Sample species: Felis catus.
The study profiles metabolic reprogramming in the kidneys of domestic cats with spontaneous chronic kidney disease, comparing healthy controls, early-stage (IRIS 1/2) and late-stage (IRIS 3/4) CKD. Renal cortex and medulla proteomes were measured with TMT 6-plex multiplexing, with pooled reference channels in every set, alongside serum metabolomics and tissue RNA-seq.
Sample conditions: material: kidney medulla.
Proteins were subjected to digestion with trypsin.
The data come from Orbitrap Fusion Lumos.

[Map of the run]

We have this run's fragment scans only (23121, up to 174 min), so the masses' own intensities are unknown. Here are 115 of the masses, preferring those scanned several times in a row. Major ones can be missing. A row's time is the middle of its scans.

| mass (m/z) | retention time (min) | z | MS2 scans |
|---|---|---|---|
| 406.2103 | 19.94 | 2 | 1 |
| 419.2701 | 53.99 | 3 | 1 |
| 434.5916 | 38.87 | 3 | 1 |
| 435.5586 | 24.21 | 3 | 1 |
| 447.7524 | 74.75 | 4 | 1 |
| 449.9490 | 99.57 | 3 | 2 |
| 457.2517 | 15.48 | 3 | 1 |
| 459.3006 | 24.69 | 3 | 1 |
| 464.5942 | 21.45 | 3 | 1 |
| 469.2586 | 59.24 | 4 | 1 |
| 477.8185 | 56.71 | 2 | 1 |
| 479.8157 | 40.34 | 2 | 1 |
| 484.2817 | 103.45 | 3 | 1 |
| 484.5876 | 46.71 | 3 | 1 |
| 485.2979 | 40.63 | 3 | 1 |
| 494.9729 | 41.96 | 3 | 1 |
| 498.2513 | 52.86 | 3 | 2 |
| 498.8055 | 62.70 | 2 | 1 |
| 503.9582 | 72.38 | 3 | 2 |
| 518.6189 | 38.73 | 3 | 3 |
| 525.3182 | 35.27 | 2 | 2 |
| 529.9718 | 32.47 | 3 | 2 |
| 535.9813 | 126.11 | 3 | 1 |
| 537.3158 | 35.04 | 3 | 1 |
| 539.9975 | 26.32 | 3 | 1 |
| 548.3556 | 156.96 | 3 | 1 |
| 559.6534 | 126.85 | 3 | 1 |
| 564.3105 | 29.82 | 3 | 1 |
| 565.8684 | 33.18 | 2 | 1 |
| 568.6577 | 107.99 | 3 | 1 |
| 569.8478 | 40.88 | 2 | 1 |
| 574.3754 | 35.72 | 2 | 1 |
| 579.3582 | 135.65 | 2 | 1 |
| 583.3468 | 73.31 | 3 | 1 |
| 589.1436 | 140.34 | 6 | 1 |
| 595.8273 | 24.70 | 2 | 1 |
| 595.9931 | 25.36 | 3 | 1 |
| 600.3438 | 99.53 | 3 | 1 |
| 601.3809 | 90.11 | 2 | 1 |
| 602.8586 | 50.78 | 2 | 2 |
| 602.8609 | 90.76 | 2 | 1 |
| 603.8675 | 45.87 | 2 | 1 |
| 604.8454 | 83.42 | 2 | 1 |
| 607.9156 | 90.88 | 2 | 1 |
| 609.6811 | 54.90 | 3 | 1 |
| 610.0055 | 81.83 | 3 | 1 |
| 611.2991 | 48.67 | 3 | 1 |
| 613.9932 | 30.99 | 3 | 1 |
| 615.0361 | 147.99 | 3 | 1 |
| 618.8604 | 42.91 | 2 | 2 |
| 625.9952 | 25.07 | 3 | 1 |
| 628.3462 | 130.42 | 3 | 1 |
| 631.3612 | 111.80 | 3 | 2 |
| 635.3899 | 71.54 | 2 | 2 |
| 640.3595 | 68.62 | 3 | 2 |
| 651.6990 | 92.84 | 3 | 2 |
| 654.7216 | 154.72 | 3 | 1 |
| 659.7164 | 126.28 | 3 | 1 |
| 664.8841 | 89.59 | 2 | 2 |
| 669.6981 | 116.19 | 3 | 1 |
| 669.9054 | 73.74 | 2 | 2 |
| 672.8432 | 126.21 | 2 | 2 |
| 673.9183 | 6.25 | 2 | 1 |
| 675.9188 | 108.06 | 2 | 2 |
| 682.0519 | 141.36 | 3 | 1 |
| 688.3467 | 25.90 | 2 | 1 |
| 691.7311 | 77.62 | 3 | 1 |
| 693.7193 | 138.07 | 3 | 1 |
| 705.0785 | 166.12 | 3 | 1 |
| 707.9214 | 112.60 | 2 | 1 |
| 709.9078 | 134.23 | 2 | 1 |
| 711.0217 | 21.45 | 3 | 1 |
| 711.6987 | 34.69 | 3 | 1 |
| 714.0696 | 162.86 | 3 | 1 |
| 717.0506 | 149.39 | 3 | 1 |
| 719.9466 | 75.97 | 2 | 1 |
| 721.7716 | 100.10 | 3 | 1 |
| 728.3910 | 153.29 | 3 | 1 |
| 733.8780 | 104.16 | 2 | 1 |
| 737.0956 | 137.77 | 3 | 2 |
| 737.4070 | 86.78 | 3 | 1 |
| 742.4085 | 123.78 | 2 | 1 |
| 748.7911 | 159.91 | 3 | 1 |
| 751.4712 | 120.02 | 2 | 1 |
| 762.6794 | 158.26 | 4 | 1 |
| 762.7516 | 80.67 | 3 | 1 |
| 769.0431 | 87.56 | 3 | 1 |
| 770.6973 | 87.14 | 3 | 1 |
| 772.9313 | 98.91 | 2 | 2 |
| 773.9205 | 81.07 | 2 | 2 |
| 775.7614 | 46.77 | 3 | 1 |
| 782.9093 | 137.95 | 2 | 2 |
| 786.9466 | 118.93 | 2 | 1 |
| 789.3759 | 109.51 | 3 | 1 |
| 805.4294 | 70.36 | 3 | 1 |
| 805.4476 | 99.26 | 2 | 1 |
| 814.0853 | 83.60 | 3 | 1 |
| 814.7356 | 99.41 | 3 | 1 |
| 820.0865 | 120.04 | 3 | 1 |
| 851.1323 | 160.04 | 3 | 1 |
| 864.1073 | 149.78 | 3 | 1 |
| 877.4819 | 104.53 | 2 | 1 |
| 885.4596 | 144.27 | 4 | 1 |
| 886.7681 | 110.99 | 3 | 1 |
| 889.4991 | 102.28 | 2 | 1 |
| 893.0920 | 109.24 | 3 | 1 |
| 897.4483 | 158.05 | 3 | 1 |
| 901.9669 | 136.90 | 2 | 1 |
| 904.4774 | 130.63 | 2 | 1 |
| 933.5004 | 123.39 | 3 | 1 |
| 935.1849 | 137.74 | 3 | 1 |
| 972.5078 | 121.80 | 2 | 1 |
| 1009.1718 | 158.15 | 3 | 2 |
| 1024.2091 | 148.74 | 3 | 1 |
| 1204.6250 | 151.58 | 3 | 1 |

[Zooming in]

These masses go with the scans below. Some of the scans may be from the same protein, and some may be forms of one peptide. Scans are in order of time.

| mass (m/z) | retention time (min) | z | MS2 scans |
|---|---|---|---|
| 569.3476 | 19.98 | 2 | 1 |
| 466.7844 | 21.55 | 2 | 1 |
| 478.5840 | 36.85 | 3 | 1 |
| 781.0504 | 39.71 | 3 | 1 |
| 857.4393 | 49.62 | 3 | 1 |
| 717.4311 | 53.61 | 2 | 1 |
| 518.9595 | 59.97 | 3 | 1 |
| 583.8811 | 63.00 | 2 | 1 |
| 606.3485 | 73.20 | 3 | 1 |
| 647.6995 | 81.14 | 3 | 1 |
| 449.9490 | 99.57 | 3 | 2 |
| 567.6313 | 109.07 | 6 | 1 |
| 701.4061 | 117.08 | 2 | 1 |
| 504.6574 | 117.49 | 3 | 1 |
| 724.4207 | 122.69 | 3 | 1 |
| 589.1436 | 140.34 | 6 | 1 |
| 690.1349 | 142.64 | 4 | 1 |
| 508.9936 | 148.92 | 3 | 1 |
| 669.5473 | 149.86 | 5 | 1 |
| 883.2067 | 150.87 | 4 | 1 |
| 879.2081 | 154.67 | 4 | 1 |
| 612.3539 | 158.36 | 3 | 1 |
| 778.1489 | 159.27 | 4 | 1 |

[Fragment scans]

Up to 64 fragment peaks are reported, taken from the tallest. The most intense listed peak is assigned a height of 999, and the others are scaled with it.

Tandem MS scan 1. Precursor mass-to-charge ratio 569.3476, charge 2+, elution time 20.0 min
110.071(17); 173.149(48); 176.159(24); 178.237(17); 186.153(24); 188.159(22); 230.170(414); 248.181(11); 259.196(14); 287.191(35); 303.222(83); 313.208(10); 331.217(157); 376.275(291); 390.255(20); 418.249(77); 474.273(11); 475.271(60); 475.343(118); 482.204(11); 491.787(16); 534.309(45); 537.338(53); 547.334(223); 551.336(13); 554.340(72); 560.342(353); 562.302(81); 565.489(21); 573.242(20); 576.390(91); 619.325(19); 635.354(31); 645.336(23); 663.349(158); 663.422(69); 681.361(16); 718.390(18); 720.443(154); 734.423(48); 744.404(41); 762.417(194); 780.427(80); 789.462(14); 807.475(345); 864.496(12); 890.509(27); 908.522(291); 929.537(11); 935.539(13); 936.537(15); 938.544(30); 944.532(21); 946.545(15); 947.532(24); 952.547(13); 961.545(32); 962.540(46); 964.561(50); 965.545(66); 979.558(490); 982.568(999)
Peaks accounted for: cleaved tag (230.170); a(1) (303.222); b(1) (331.217); y(1) (376.275); a(2) (390.255); b(2) (418.249); b(3) (475.271); y(2) (475.343); a(4) (534.309); precursor-H2O²⁺ (560.342); b(4) (562.302); y(3) (576.390); a(5) (635.354); b(5)-H2O (645.336); b(5) (663.349); y(4) (663.422); y(5) (720.443); a(6) (734.423); b(6)-H2O (744.404); b(6) (762.417); y(6)-H2O (789.462); y(6) (807.475)
Likeliest peptide: (tmt)-TSGSTVK(tmt)
Conf.: very strong

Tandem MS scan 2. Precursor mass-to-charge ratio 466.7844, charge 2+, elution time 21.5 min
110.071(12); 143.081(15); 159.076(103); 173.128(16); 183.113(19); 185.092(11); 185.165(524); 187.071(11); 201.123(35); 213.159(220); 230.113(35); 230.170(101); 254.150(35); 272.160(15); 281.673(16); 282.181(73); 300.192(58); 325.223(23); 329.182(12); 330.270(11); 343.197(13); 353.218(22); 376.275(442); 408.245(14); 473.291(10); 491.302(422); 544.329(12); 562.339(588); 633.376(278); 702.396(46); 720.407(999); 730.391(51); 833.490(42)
Peaks accounted for: internal-AA (143.081); internal-SA (159.076); internal-LS-CO (173.128); internal-LS-H2O (183.113); a(2) (185.165); internal-AD (187.071); internal-LS (201.123); b(2) (213.159); internal-SAA (230.113); cleaved tag (230.170); internal-LSA-H2O (254.150); internal-LSA (272.160); b(3)-H2O (282.181); b(3) (300.192); internal-LSAA (343.197); b(4)-H2O (353.218); y(1) (376.275); y(6)-H2O²⁺ (408.245); y(2)-H2O (473.291); y(2) (491.302); y(3)-H2O (544.329); y(3) (562.339); y(4) (633.376); y(5)-H2O (702.396); y(5) (720.407); y(6) (833.490)
Likeliest peptide: VLSAADK(tmt)
Conf.: very strong

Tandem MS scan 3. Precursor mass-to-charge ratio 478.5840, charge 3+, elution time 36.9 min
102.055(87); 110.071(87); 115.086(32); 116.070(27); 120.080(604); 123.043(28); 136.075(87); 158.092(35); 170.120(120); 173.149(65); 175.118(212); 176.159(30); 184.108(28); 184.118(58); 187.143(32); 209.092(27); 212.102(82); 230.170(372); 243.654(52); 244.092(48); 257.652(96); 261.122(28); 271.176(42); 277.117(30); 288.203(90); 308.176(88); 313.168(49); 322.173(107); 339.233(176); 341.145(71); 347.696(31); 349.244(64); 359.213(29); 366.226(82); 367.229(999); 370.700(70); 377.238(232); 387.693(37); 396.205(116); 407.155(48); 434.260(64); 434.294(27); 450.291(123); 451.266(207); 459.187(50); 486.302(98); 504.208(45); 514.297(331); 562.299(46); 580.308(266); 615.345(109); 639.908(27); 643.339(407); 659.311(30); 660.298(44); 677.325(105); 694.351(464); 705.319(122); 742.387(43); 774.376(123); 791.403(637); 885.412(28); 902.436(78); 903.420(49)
Peaks accounted for: immonium E (102.055); immonium H (110.071); immonium F (120.080); immonium Y (136.075); y(1)-NH3 (158.092); y(1) (175.118); internal-PN-CO (184.108); b(1)²⁺ (184.118); internal-PN (212.102); cleaved tag (230.170); internal-NE (244.092); b(2)²⁺ (257.652); y(2)-NH3 (271.176); internal-FE (277.117); y(2) (288.203); b(3)-H2O²⁺ (313.168); b(3)²⁺ (322.173); a(1) (339.233); internal-EPN (341.145); b(1) (367.229); b(4)²⁺ (370.700); y(6)-NH3²⁺ (387.693); y(6)²⁺ (396.205); internal-NEY (407.155); y(3) (451.266); a(2) (486.302); internal-PNEY (504.208); b(2) (514.297); y(4)-H2O (562.299); y(4) (580.308); a(3) (615.345); b(3) (643.339); y(5)-NH3 (677.325); y(5) (694.351); y(6)-NH3 (774.376); y(6) (791.403); y(7)-H2O (902.436); y(7)-NH3 (903.420)
Likeliest peptide: (tmt)-HFEPNEYIR
Conf.: very strong

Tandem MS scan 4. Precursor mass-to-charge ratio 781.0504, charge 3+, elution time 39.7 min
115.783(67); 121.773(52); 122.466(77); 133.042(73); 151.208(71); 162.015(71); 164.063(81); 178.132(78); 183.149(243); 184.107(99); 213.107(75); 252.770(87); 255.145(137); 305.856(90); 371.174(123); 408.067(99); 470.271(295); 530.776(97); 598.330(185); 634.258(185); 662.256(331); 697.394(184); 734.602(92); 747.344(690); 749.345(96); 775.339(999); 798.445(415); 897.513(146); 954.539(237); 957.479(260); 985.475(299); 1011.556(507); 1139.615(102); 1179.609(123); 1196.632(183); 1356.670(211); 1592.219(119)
Peaks accounted for: immonium C(cam) (133.042); y(2)-NH3 (255.145); internal-PIC(cam) (371.174); y(4) (470.271); y(5) (598.330); a(5) (634.258); b(5) (662.256); y(6) (697.394); a(6) (747.344); b(6) (775.339); y(7) (798.445); y(8) (897.513); y(9) (954.539); a(8) (957.479); b(8) (985.475); y(10) (1011.556); y(11) (1139.615); y(12)-NH3 (1179.609); y(12) (1196.632); y(13) (1356.670)
Likeliest peptide: REEC(cam)SIPIC(cam)GQGGVTVQPTPR
Conf.: very strong

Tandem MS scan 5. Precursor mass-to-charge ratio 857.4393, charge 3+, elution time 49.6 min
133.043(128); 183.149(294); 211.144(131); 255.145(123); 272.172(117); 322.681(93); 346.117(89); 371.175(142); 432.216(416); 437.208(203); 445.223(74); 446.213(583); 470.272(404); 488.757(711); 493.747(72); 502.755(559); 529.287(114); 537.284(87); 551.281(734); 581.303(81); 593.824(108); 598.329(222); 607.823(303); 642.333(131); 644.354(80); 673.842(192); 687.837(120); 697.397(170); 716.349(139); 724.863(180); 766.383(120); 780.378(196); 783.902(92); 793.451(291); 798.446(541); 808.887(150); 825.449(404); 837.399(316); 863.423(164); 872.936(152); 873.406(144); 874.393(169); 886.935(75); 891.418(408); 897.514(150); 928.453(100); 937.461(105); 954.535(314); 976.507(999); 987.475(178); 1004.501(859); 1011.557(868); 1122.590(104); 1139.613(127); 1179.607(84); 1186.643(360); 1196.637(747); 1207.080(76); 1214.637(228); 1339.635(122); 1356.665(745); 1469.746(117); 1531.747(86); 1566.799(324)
Relative to scan 4, the neutral mass is about 229.17 Da heavier. Shared peaks include that scan's y(6), y(7), y(8), y(9), y(10), y(11), y(12) and y(13). Moved by the same mass: that scan's b(5) to 891.418, b(6) to 1004.501, b(8) to 1214.637.
Peaks accounted for: immonium C(cam) (133.043); internal-IP-CO (183.149); internal-IP (211.144); y(2)-NH3 (255.145); y(2) (272.172); b(3)²⁺ (322.681); internal-C(cam)GQ (346.117); internal-PIC(cam) (371.175); b(5)-H2O²⁺ (437.208); b(5)²⁺ (446.213); y(4) (470.272); b(6)-H2O²⁺ (493.747); b(6)²⁺ (502.755); b(7)²⁺ (551.281); y(5)-NH3 (581.303); y(5) (598.329); b(8)²⁺ (607.823); b(3) (644.354); b(9)²⁺ (687.837); y(6) (697.397); b(10)²⁺ (716.349); b(11)²⁺ (780.378); y(15)²⁺ (783.902); y(7) (798.446); b(12)²⁺ (808.887); b(13)²⁺ (837.399); a(5) (863.423); b(5)-H2O (873.406); b(5)-NH3 (874.393); b(14)²⁺ (886.935); b(5) (891.418); y(8) (897.514); b(15)-H2O²⁺ (928.453); b(15)²⁺ (937.461); y(9) (954.535); a(6) (976.507); b(6)-NH3 (987.475); b(6) (1004.501); y(10) (1011.557); y(11)-NH3 (1122.590); y(11) (1139.613); y(12)-NH3 (1179.607); a(8) (1186.643); y(12) (1196.637); b(8) (1214.637); y(13)-NH3 (1339.635); y(13) (1356.665); y(14) (1469.746); y(15) (1566.799)
Likeliest peptide: (tmt)-REEC(cam)SIPIC(cam)GQGGVTVQPTPR
Conf.: very strong

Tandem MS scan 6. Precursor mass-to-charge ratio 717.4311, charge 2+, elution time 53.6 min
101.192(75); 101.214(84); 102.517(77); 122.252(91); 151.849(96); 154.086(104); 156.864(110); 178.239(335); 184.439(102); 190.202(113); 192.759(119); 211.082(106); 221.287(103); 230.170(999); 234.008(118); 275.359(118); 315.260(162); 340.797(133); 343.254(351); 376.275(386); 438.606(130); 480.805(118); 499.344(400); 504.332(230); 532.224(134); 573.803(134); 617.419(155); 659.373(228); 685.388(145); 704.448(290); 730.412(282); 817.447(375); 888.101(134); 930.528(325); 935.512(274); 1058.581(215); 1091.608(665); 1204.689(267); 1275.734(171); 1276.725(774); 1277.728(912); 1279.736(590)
Peaks accounted for: cleaved tag (230.170); y(1) (376.275); y(2) (504.332); y(3) (617.419); b(5) (817.447); b(6) (930.528); b(7) (1058.581)
Likeliest peptide: M(ox)SQK(tmt)PLQK(tmt)
Conf.: very weak
Competing matches: (tmt)-LRC(cam)ASIQK(tmt) [very weak]

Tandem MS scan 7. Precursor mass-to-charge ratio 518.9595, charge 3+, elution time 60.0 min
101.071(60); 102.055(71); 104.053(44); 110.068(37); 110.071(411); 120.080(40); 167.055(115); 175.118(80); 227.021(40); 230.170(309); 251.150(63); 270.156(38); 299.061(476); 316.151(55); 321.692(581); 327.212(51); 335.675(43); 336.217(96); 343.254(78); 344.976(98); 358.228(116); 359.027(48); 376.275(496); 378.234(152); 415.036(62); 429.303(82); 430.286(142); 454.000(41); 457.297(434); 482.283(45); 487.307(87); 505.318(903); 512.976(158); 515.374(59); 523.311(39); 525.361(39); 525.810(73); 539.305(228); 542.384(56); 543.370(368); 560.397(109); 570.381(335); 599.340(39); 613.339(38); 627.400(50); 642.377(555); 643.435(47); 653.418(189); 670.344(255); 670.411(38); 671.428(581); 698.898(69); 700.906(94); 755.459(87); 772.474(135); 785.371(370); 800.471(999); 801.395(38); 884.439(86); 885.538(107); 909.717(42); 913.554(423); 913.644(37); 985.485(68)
Peaks accounted for: immonium M (104.053); immonium H (110.071); y(1) (175.118); cleaved tag (230.170); y(5)²⁺ (270.156); internal-TVD (316.151); y(6)²⁺ (335.675); b(2) (358.228); a(3) (429.303); b(3) (457.297); y(4) (482.283); y(5) (539.305); a(4) (542.384); b(4) (570.381); a(5) (643.435); b(5)-H2O (653.418); y(6) (670.344); b(5) (671.428); y(7) (785.371); y(8) (884.439); y(9) (985.485)
Likeliest peptide: (tmt)-GAVITVDMGGHIR
Conf.: very strong

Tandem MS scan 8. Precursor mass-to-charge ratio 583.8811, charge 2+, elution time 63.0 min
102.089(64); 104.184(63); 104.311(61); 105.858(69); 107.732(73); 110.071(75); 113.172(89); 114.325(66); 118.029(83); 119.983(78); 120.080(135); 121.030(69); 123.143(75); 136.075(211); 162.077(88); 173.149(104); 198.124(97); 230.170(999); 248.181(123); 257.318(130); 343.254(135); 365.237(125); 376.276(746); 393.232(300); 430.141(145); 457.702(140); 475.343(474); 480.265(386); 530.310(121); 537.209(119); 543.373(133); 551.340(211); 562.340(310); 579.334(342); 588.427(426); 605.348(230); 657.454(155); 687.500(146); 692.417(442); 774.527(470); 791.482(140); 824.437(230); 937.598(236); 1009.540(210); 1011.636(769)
Peaks accounted for: no ion series assigned
Likeliest peptide: no reliable match

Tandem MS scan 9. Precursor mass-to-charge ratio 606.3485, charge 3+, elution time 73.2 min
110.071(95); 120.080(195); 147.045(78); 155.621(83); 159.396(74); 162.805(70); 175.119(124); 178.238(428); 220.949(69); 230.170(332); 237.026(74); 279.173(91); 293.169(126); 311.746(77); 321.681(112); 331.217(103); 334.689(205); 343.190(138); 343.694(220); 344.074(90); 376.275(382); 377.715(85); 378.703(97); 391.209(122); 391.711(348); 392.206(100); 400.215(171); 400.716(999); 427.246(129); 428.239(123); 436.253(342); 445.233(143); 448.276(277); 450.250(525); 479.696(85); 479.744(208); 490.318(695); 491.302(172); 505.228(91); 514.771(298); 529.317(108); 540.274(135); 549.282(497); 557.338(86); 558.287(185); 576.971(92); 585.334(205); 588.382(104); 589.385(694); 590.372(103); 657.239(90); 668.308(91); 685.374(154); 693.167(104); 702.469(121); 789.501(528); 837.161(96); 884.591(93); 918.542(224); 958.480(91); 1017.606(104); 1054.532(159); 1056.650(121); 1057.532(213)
Peaks accounted for: immonium H (110.071); immonium F (120.080); cleaved tag (230.170); b(3)²⁺ (293.169); b(4)-H2O²⁺ (334.689); b(4)²⁺ (343.694); y(1) (376.275); b(5)-H2O²⁺ (391.711); b(5)-NH3²⁺ (392.206); b(5)²⁺ (400.716); b(2) (448.276); b(6)²⁺ (450.250); y(2) (490.318); b(7)²⁺ (514.771); b(8)-H2O²⁺ (549.282); a(3) (557.338); b(8)²⁺ (558.287); b(3) (585.334); y(3) (589.385); y(4) (702.469); y(5) (789.501); y(6) (918.542); y(7) (1017.606)
Likeliest peptide: (tmt)-FAHTNVESLVNK(tmt)
Conf.: very strong

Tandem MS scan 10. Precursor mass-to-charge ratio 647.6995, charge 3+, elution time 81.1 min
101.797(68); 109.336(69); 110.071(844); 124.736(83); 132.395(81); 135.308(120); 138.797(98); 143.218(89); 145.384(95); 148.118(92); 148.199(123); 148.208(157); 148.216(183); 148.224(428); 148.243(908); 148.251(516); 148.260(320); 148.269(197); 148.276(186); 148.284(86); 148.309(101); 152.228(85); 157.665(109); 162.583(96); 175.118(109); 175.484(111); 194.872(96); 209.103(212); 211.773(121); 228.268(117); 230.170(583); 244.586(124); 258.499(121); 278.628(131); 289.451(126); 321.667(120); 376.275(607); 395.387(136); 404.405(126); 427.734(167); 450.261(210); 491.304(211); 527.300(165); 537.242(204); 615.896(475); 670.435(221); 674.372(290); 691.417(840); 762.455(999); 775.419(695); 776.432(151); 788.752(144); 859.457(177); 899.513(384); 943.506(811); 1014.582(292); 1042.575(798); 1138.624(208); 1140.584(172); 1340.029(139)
Peaks accounted for: immonium H (110.071); internal-HA (209.103); cleaved tag (230.170); y(1) (376.275); y(6)²⁺ (450.261); y(2) (491.304); b(3) (527.300); b(4) (674.372); y(4) (691.417); y(5) (762.455); b(5) (775.419); y(6) (899.513); b(7) (943.506); a(8) (1014.582); b(8) (1042.575)
Likeliest peptide: (tmt)-PAEFTPAVHASLDK(tmt)
Conf.: very strong

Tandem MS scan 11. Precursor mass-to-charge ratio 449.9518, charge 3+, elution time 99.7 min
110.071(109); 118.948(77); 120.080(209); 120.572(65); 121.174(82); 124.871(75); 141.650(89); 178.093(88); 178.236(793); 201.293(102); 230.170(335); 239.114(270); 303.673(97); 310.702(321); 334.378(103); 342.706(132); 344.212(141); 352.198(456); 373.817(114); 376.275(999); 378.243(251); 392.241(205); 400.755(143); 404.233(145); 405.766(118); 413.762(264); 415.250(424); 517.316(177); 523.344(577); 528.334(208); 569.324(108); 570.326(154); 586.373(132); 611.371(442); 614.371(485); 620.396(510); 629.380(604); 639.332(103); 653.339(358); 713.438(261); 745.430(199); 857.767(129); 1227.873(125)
Peaks accounted for: immonium F (120.080); cleaved tag (230.170); y(3)²⁺ (310.702); b(1) (344.212); y(1) (376.275); b(2) (415.250); y(2) (523.344); b(3) (528.334); b(4)-H2O (611.371); y(3) (620.396); b(4) (629.380)
Likeliest peptide: (tmt)-NAITVPFK(tmt)
Conf.: very strong

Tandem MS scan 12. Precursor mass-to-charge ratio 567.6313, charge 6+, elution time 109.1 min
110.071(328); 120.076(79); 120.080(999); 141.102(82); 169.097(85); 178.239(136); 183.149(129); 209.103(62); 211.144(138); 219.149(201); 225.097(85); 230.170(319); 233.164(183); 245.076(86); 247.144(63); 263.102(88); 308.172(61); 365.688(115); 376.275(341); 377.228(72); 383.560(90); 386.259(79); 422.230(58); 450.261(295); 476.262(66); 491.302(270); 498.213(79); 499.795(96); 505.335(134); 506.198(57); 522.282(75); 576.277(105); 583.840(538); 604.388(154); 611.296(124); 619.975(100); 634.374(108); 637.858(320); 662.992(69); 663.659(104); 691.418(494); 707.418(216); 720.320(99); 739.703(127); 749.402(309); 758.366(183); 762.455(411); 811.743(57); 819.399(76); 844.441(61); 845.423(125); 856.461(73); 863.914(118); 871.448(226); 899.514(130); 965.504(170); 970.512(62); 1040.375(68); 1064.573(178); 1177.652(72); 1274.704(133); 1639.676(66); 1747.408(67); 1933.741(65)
Compared with scan 10, this peptide measures about 1459.67 Da heavier. Recurring here: that scan's y(1), y(2), y(4), y(5), y(6) and y(6)²⁺.
Peaks accounted for: immonium H (110.071); immonium F (120.080); internal-PA-CO (141.102); internal-PA (169.097); internal-HA (209.103); internal-SH (225.097); cleaved tag (230.170); a(2) (233.164); internal-AVH (308.172); y(1) (376.275); y(6)²⁺ (450.261); internal-PAVHA (476.262); y(2) (491.302); internal-LSHC(cam) (498.213); y(7)²⁺ (499.795); y(9)²⁺ (583.840); y(3) (604.388); b(16)³⁺ (619.975); b(17)³⁺ (662.992); y(4) (691.418); y(18)³⁺ (739.703); b(6) (758.366); y(5) (762.455); b(14)²⁺ (845.423); y(14)²⁺ (856.461); b(7) (871.448); y(6) (899.514); b(8) (970.512)
Likeliest peptide: FLSHC(cam)LLVTLAC(cam)HHPAEFTPAVHASLDK(tmt)
Conf.: very strong

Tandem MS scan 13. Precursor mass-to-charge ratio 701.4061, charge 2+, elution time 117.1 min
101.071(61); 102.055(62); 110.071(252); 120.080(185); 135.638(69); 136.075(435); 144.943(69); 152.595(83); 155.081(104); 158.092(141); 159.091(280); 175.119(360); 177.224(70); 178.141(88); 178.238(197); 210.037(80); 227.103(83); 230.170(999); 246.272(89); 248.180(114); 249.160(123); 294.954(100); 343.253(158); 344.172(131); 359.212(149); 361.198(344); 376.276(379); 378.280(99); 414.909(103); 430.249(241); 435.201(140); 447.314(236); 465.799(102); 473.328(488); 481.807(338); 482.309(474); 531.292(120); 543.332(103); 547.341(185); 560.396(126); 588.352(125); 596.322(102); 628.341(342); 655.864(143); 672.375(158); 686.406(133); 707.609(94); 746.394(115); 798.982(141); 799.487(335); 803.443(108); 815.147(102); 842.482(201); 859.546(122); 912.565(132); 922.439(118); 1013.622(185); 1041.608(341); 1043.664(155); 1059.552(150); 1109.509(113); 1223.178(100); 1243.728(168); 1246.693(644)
Peaks accounted for: immonium Q (101.071); immonium E (102.055); y(1)-NH3 (158.092); immonium W (159.091); y(1) (175.119); cleaved tag (230.170); b(1) (343.253); y(2)-NH3 (344.172); y(2) (361.198); b(4) (686.406); b(5) (799.487); y(6) (803.443); b(6) (912.565); a(7) (1013.622); b(7) (1041.608); y(8) (1059.552)
Likeliest peptide: (tmt)-LQQSLIEWR
Conf.: very strong

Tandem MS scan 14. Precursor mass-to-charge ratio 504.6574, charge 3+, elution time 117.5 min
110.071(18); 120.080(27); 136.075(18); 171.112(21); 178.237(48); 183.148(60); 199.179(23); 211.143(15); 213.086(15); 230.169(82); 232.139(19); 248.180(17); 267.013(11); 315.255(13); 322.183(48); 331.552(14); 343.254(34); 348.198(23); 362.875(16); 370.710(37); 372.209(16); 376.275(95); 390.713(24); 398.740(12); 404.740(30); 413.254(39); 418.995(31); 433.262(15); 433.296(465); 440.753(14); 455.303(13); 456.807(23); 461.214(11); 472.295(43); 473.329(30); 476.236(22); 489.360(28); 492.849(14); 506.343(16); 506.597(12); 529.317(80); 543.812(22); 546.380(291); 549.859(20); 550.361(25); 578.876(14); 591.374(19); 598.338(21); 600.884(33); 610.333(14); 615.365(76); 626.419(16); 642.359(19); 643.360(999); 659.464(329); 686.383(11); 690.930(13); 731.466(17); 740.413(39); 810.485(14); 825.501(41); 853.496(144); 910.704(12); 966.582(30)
Peaks accounted for: internal-LG (171.112); internal-PI-CO (183.148); internal-PI (211.143); cleaved tag (230.169); b(1) (343.254); y(1) (376.275); y(2) (433.296); b(2) (472.295); b(3) (529.317); y(3) (546.380); a(4) (615.365); b(4) (643.360); y(4) (659.464); b(5) (740.413); a(6) (825.501); b(6) (853.496); b(7) (966.582)
Likeliest peptide: (tmt)-LEGNPIILGK(tmt)
Conf.: very strong

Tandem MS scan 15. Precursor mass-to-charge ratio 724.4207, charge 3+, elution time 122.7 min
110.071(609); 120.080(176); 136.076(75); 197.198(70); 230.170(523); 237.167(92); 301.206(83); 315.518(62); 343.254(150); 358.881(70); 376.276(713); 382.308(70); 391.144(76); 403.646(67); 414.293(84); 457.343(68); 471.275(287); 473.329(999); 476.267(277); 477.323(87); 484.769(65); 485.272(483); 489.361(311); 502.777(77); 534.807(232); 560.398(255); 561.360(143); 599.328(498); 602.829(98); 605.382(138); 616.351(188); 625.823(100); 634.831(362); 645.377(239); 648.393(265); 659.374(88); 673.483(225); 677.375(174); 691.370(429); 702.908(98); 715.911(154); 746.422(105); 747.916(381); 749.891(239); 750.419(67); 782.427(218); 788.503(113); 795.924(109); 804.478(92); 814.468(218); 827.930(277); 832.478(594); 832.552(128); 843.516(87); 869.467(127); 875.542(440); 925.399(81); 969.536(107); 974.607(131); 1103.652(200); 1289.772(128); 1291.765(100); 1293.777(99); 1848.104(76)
Peaks accounted for: immonium H (110.071); immonium F (120.080); cleaved tag (230.170); b(1) (343.254); y(1) (376.276); b(7)-H2O²⁺ (476.267); b(7)²⁺ (485.272); y(2) (489.361); b(8)²⁺ (534.807); y(3) (560.398); b(3) (561.360); b(9)²⁺ (599.328); b(4) (648.393); y(4) (673.483); b(12)²⁺ (749.891); y(5) (788.503); a(6) (804.478); b(6)-H2O (814.468); b(6) (832.478); y(6) (875.542); b(7) (969.536); y(7) (974.607); y(8) (1103.652)
Likeliest peptide: (tmt)-LFASPSHVEVSDLAIK(tmt)
Conf.: very strong

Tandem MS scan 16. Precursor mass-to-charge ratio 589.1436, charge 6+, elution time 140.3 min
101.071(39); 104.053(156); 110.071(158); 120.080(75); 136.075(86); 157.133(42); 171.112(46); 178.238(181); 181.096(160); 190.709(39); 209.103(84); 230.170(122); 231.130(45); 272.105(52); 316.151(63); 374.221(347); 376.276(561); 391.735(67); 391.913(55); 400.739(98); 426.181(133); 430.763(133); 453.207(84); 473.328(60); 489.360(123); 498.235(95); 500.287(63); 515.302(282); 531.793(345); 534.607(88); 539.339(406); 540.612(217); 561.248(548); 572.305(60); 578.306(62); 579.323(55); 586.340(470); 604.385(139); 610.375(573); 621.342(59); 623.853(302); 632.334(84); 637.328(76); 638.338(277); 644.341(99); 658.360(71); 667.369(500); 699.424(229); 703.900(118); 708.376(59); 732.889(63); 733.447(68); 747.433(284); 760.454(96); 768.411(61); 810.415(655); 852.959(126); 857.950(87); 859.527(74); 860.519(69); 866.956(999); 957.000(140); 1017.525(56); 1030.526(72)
Peaks accounted for: immonium Q (101.071); immonium M (104.053); immonium H (110.071); immonium Y (136.075); internal-AV (171.112); internal-AH (209.103); cleaved tag (230.170); internal-LSD (316.151); y(4)²⁺ (374.221); y(1) (376.276); y(5)²⁺ (430.763); internal-SDLH (453.207); b(3) (515.302); y(7)²⁺ (531.793); y(2) (539.339); y(8)-H2O²⁺ (579.323); b(4) (586.340); y(3) (610.375); y(9)²⁺ (623.853); y(10)-H2O²⁺ (658.360); y(10)²⁺ (667.369); b(5) (699.424); y(11)²⁺ (732.889); y(4) (747.433); y(12)²⁺ (768.411); y(13)-NH3²⁺ (810.415); y(5) (860.519)
Likeliest peptide: (tmt)-VADALTQAVAHM(ox)DDLPTAMSALSDLHAYK(tmt)
Conf.: strong

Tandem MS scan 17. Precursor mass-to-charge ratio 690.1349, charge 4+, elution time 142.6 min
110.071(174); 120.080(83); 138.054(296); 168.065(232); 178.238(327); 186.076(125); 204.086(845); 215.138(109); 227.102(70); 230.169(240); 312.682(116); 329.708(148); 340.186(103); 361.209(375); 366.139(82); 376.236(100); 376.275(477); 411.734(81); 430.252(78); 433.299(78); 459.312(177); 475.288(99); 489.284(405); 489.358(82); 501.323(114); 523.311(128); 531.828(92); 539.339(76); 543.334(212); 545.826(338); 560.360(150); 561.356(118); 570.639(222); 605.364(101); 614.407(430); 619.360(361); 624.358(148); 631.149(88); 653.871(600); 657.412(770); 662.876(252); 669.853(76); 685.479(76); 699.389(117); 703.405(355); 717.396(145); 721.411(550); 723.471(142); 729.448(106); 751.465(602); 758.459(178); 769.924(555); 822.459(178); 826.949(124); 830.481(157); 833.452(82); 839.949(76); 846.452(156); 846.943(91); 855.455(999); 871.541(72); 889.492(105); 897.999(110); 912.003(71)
Peaks accounted for: immonium H (110.071); immonium F (120.080); internal-IT (215.138); internal-PE (227.102); cleaved tag (230.169); y(3)²⁺ (312.682); internal-PEL (340.186); y(4)²⁺ (361.209); b(5)²⁺ (376.236); y(1) (376.275); y(5)²⁺ (411.734); y(2)-CH4SO (459.312); b(7)²⁺ (489.284); b(3) (501.323); y(2) (523.311); b(8)²⁺ (545.826); y(3)-CH4SO (560.360); b(4) (614.407); b(9)²⁺ (619.360); y(3) (624.358); b(10)-H2O²⁺ (653.871); y(4)-CH4SO (657.412); b(10)²⁺ (662.876); y(4)-H2O (703.405); y(11)²⁺ (717.396); y(4) (721.411); a(5) (723.471); b(5) (751.465); y(5)-CH4SO (758.459); b(12)²⁺ (769.924); y(5) (822.459); b(13)²⁺ (826.949); b(14)-H2O²⁺ (846.452); b(14)-NH3²⁺ (846.943); b(14)²⁺ (855.455); y(6)-CH4SO (871.541); b(15)²⁺ (912.003)
Likeliest peptide: (tmt)-GITLHPELFSVDNGLLTPTM(ox)K(tmt)
Conf.: very strong

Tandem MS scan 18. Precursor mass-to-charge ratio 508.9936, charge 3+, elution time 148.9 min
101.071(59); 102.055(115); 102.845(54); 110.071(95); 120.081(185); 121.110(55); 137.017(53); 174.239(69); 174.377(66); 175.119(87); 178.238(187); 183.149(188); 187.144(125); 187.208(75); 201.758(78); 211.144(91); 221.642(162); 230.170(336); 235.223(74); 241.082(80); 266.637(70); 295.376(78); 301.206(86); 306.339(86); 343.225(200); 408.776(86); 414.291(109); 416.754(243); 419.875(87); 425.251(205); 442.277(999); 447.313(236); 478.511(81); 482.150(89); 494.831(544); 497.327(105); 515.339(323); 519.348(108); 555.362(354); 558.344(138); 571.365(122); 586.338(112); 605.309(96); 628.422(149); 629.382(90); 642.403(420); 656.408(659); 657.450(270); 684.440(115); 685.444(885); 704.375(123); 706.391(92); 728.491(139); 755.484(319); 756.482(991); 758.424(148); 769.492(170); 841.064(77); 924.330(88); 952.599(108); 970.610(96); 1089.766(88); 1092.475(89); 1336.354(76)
Peaks accounted for: y(1) (175.119); internal-LP-CO (183.149); internal-LP (211.144); y(4)²⁺ (221.642); cleaved tag (230.170); b(1) (301.206); b(2) (414.291); y(4)-NH3 (425.251); y(4) (442.277); b(3)-H2O (497.327); b(3) (515.339); y(5) (555.362); b(4) (628.422); y(6) (656.408); a(5) (657.450); b(5) (685.444); a(6) (728.491); b(6) (756.482); y(7) (769.492); b(8)-H2O (952.599); b(8) (970.610)
Likeliest peptide: (tmt)-ALTLGALTLPLGR
Conf.: very strong

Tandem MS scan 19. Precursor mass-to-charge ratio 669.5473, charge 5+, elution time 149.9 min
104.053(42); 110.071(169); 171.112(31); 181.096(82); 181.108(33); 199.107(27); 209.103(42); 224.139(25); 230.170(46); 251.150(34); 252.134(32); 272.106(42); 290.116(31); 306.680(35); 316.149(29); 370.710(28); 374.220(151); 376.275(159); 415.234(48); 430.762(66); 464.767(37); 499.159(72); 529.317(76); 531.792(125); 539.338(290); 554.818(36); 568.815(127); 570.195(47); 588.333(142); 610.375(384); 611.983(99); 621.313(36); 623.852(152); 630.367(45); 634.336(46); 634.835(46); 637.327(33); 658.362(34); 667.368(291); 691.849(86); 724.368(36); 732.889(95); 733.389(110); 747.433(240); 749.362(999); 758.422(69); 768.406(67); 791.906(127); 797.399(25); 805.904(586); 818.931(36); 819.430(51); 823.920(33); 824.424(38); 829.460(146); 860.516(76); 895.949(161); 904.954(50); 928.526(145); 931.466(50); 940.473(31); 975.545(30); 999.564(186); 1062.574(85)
Against scan 16, the neutral mass is about 186.12 Da lighter. Shared peaks include scan 16's y(4)²⁺, y(5), y(5)²⁺, y(7)²⁺, y(9)²⁺, y(10)²⁺, y(11)²⁺ and y(12)²⁺.
Peaks accounted for: immonium M (104.053); immonium H (110.071); internal-AV (171.112); internal-PT-H2O (181.096); internal-AH-CO (181.108); internal-PT (199.107); internal-AH (209.103); cleaved tag (230.170); internal-LH (251.150); internal-AMS-H2O (272.106); internal-AMS (290.116); internal-LSD (316.149); y(4)²⁺ (374.220); y(1) (376.275); y(5)²⁺ (430.762); internal-HMDD (499.159); b(3) (529.317); y(7)²⁺ (531.792); y(2) (539.338); b(9)²⁺ (568.815); y(8)²⁺ (588.333); y(3) (610.375); y(9)²⁺ (623.852); b(4) (630.367); b(10)²⁺ (634.336); b(10)²⁺ isotope (634.835); y(10)-H2O²⁺ (658.362); y(10)²⁺ (667.368); b(11)²⁺ (691.849); y(11)-NH3²⁺ (724.368); y(11)²⁺ (732.889); y(11)²⁺ isotope (733.389); y(4) (747.433); b(12)²⁺ (749.362); b(5) (758.422); y(12)²⁺ (768.406); b(13)²⁺ (805.904); y(13)²⁺ (818.931); y(13)²⁺ isotope (819.430); b(6) (829.460); y(5) (860.516); b(15)-H2O²⁺ (895.949); b(15)²⁺ (904.954); b(7) (928.526); b(16)-H2O²⁺ (931.466); b(16)²⁺ (940.473); y(6) (975.545); b(8) (999.564); y(7) (1062.574)
Likeliest peptide: (tmt)-DALTQAVAHMDDLPTAMSALSDLHAYK(tmt)
Conf.: very strong

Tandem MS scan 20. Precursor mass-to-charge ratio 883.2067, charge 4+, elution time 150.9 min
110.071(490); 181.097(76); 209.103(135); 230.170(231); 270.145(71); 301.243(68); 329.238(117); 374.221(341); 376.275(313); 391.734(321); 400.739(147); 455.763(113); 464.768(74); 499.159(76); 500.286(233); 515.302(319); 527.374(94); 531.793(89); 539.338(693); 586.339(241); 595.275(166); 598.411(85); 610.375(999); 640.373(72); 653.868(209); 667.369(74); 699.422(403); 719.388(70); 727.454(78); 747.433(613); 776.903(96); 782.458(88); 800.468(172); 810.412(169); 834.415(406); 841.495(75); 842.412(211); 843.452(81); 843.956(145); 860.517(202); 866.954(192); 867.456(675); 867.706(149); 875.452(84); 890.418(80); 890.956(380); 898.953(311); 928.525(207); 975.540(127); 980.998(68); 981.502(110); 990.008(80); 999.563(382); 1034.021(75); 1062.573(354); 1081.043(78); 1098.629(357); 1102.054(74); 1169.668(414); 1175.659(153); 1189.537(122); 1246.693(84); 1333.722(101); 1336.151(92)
Same neutral mass as scan 16, in a different charge state, but 11 min later. A modification may sit on another residue here, which would move the fragments between the two sites. Shared peaks include scan 16's y(1), y(2), y(3), y(4), y(4)²⁺, y(5), y(7)²⁺ and y(10)²⁺.
Peaks accounted for: immonium H (110.071); internal-AH (209.103); cleaved tag (230.170); internal-PTA (270.145); a(1) (301.243); b(1) (329.238); y(4)²⁺ (374.221); y(1) (376.275); internal-HMDD (499.159); b(3) (515.302); y(7)²⁺ (531.793); y(2) (539.338); b(4) (586.339); y(3) (610.375); b(11)²⁺ (653.868); y(10)²⁺ (667.369); b(5) (699.422); b(12)²⁺ (719.388); y(4) (747.433); b(13)²⁺ (776.903); b(6)-H2O (782.458); b(6) (800.468); b(14)²⁺ (834.415); y(14)-CH4SO²⁺ (843.452); y(14)-CH4SO²⁺ isotope (843.956); y(5) (860.517); y(14)²⁺ (875.452); b(15)²⁺ (890.956); b(7) (928.525); y(6) (975.540); b(17)-H2O²⁺ (980.998); b(17)-NH3²⁺ (981.502); b(17)²⁺ (990.008); b(8) (999.563); y(7) (1062.573); b(9) (1098.629); b(10) (1169.668); y(8) (1175.659); y(9) (1246.693); y(10) (1333.722)
Likeliest peptide: (tmt)-VADALTQAVAHMDDLPTAM(ox)SALSDLHAYK(tmt)
Conf.: strong

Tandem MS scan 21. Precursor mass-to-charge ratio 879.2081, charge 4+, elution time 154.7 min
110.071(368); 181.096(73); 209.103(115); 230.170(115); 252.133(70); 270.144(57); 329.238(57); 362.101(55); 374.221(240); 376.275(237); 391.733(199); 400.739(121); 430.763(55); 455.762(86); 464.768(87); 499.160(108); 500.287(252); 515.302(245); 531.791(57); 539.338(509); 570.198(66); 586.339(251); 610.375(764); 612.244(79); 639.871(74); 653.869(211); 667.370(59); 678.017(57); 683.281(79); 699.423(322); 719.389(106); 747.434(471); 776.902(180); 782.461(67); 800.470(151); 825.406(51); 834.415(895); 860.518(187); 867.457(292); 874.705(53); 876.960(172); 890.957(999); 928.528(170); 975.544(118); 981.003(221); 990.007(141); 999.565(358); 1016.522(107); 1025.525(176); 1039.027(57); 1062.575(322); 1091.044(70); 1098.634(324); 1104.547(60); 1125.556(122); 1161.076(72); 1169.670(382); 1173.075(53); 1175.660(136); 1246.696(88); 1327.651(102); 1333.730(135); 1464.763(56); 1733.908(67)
Against scan 20, this peptide measures about 15.99 Da lighter. The peaks in common include scan 20's y(5), y(6), y(7), y(7)²⁺, y(8), y(9), y(10) and y(10)²⁺. Moved by the same mass, divided by the ion's charge: scan 20's y(14)²⁺ to 867.457.
Peaks accounted for: immonium H (110.071); internal-AH (209.103); cleaved tag (230.170); internal-PTA-H2O (252.133); internal-PTA (270.144); b(1) (329.238); internal-MDD (362.101); y(4)²⁺ (374.221); y(1) (376.275); y(5)²⁺ (430.763); internal-HMDD (499.160); b(3) (515.302); y(7)²⁺ (531.791); y(2) (539.338); b(4) (586.339); y(3) (610.375); b(11)²⁺ (653.869); y(10)²⁺ (667.370); b(5) (699.423); b(12)²⁺ (719.389); y(4) (747.434); b(13)²⁺ (776.902); b(6)-H2O (782.461); b(6) (800.470); b(14)-H2O²⁺ (825.406); b(14)²⁺ (834.415); y(5) (860.518); y(14)²⁺ (867.457); precursor-H2O⁴⁺ (874.705); b(15)²⁺ (890.957); b(7) (928.528); y(6) (975.544); b(17)-H2O²⁺ (981.003); b(17)²⁺ (990.007); b(8) (999.565); b(18)-H2O²⁺ (1016.522); b(18)²⁺ (1025.525); y(17)²⁺ (1039.027); y(7) (1062.575); b(19)²⁺ (1091.044); b(9) (1098.634); y(18)²⁺ (1104.547); b(20)-H2O²⁺ (1125.556); b(21)-H2O²⁺ (1161.076); b(10) (1169.670); y(19)²⁺ (1173.075); y(8) (1175.660); y(9) (1246.696); b(24)²⁺ (1327.651); y(10) (1333.730); y(11) (1464.763); y(14) (1733.908)
Likeliest peptide: (tmt)-VADALTQAVAHMDDLPTAMSALSDLHAYK(tmt)
Conf.: very strong

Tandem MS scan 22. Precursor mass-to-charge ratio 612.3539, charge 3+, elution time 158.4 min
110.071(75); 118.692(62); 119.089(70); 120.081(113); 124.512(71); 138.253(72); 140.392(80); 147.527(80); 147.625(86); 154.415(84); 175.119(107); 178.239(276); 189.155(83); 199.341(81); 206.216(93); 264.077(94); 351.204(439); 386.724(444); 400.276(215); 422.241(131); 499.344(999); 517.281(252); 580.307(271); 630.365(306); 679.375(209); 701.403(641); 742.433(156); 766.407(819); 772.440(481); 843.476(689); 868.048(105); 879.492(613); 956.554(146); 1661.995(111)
Peaks accounted for: y(1) (175.119); b(3) (517.281); y(4) (580.307); b(4) (630.365); y(5) (679.375); b(5) (701.403); y(6) (766.407); b(6) (772.440); b(7) (843.476); y(7) (879.492); b(8) (956.554)
Likeliest peptide: (tmt)-SAELAAALLSVYLER
Conf.: very strong

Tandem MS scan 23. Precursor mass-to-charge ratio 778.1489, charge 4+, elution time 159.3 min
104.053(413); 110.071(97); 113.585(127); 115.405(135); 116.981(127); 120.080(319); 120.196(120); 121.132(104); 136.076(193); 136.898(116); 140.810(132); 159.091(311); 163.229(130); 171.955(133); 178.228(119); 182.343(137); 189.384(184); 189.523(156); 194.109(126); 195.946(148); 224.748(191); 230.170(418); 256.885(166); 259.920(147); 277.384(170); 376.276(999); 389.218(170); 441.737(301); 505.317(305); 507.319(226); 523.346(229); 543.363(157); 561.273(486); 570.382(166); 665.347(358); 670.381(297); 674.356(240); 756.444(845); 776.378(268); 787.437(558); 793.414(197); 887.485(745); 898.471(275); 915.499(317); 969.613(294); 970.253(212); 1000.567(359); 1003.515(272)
Peaks accounted for: immonium M (104.053); immonium W (159.091); cleaved tag (230.170); y(1) (376.276); y(2) (505.317); b(3) (570.382); y(3) (665.347); b(5) (756.444); y(4) (793.414); b(6) (887.485); b(7) (1000.567)
Likeliest peptide: (tmt)-LQVGEMITQLQSNIETWDQC(cam)EK(tmt) with an M+1 precursor
Conf.: moderate
Competing matches: (tmt)-LQVGEMITQLQSN(deam)IETWDQC(cam)EK(tmt) [very weak]

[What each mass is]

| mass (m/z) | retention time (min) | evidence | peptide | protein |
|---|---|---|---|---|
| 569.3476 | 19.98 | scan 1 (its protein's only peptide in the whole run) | (tmt)-TSGSTVK(tmt) | PRELID3B (rests on one peptide) |
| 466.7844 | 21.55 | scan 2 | VLSAADK(tmt) | HBA (or a close relative) |
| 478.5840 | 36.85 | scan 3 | (tmt)-HFEPNEYIR | ACO2 |
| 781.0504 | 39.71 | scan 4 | REEC(cam)SIPIC(cam)GQGGVTVQPTPR | Prothrombin (A0ABI7XSQ2) |
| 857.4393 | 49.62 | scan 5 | (tmt)-REEC(cam)SIPIC(cam)GQGGVTVQPTPR | Prothrombin (A0ABI7XSQ2) |
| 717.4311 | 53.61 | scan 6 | M(ox)SQK(tmt)PLQK(tmt) (only a guess) | PDGFRB, if the peptide is right |
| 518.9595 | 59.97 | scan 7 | (tmt)-GAVITVDMGGHIR | VWA8 |
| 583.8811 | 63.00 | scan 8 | not assigned | - |
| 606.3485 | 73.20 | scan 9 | (tmt)-FAHTNVESLVNK(tmt) | PDIA3 |
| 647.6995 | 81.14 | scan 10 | (tmt)-PAEFTPAVHASLDK(tmt) | HBA (or a close relative) |
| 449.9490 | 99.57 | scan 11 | (tmt)-NAITVPFK(tmt) | PURB |
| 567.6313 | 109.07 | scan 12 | FLSHC(cam)LLVTLAC(cam)HHPAEFTPAVHASLDK(tmt) | HBA (or a close relative) |
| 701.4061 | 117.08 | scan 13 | (tmt)-LQQSLIEWR | VWA8 |
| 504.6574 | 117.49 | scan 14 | (tmt)-LEGNPIILGK(tmt) | OGN |
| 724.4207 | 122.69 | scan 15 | (tmt)-LFASPSHVEVSDLAIK(tmt) | SLCO4A1 |
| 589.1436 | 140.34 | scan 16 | (tmt)-VADALTQAVAHM(ox)DDLPTAMSALSDLHAYK(tmt) | HBA (or a close relative) |
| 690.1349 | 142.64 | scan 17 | (tmt)-GITLHPELFSVDNGLLTPTM(ox)K(tmt) | ACSL1 |
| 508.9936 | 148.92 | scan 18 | (tmt)-ALTLGALTLPLGR | ESYT1 |
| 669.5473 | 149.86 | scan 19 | (tmt)-DALTQAVAHMDDLPTAMSALSDLHAYK(tmt) | HBA (or a close relative) |
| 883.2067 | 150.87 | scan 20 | (tmt)-VADALTQAVAHMDDLPTAM(ox)SALSDLHAYK(tmt) | HBA (or a close relative) |
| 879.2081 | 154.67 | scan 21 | (tmt)-VADALTQAVAHMDDLPTAMSALSDLHAYK(tmt) | HBA (or a close relative) |
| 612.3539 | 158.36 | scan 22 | (tmt)-SAELAAALLSVYLER | ESYT1 |
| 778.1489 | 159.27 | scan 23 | (tmt)-LQVGEMITQLQSNIETWDQC(cam)EK(tmt) with an M+1 precursor (uncertain) | SYNE2 |

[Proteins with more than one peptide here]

- Scans 2, 10, 12, 16, 19, 20 and 21: 5 peptides of Hemoglobin subunit alpha (HBA, P07405). These scans cover residues 1-7, 62-90 and 100-127 of its 141 residues.
- Scans 7 and 13: 2 peptides of VWFA domain-containing protein (VWA8, A0ABI7Y807). These scans cover residues 1497-1509 and 1518-1526 of its 1906 residues.
- Scans 18 and 22: 2 peptides of Extended synaptotagmin 1 (ESYT1, A0ABI7ZPZ3). These scans cover residues 551-563 and 792-806 of its 1100 residues.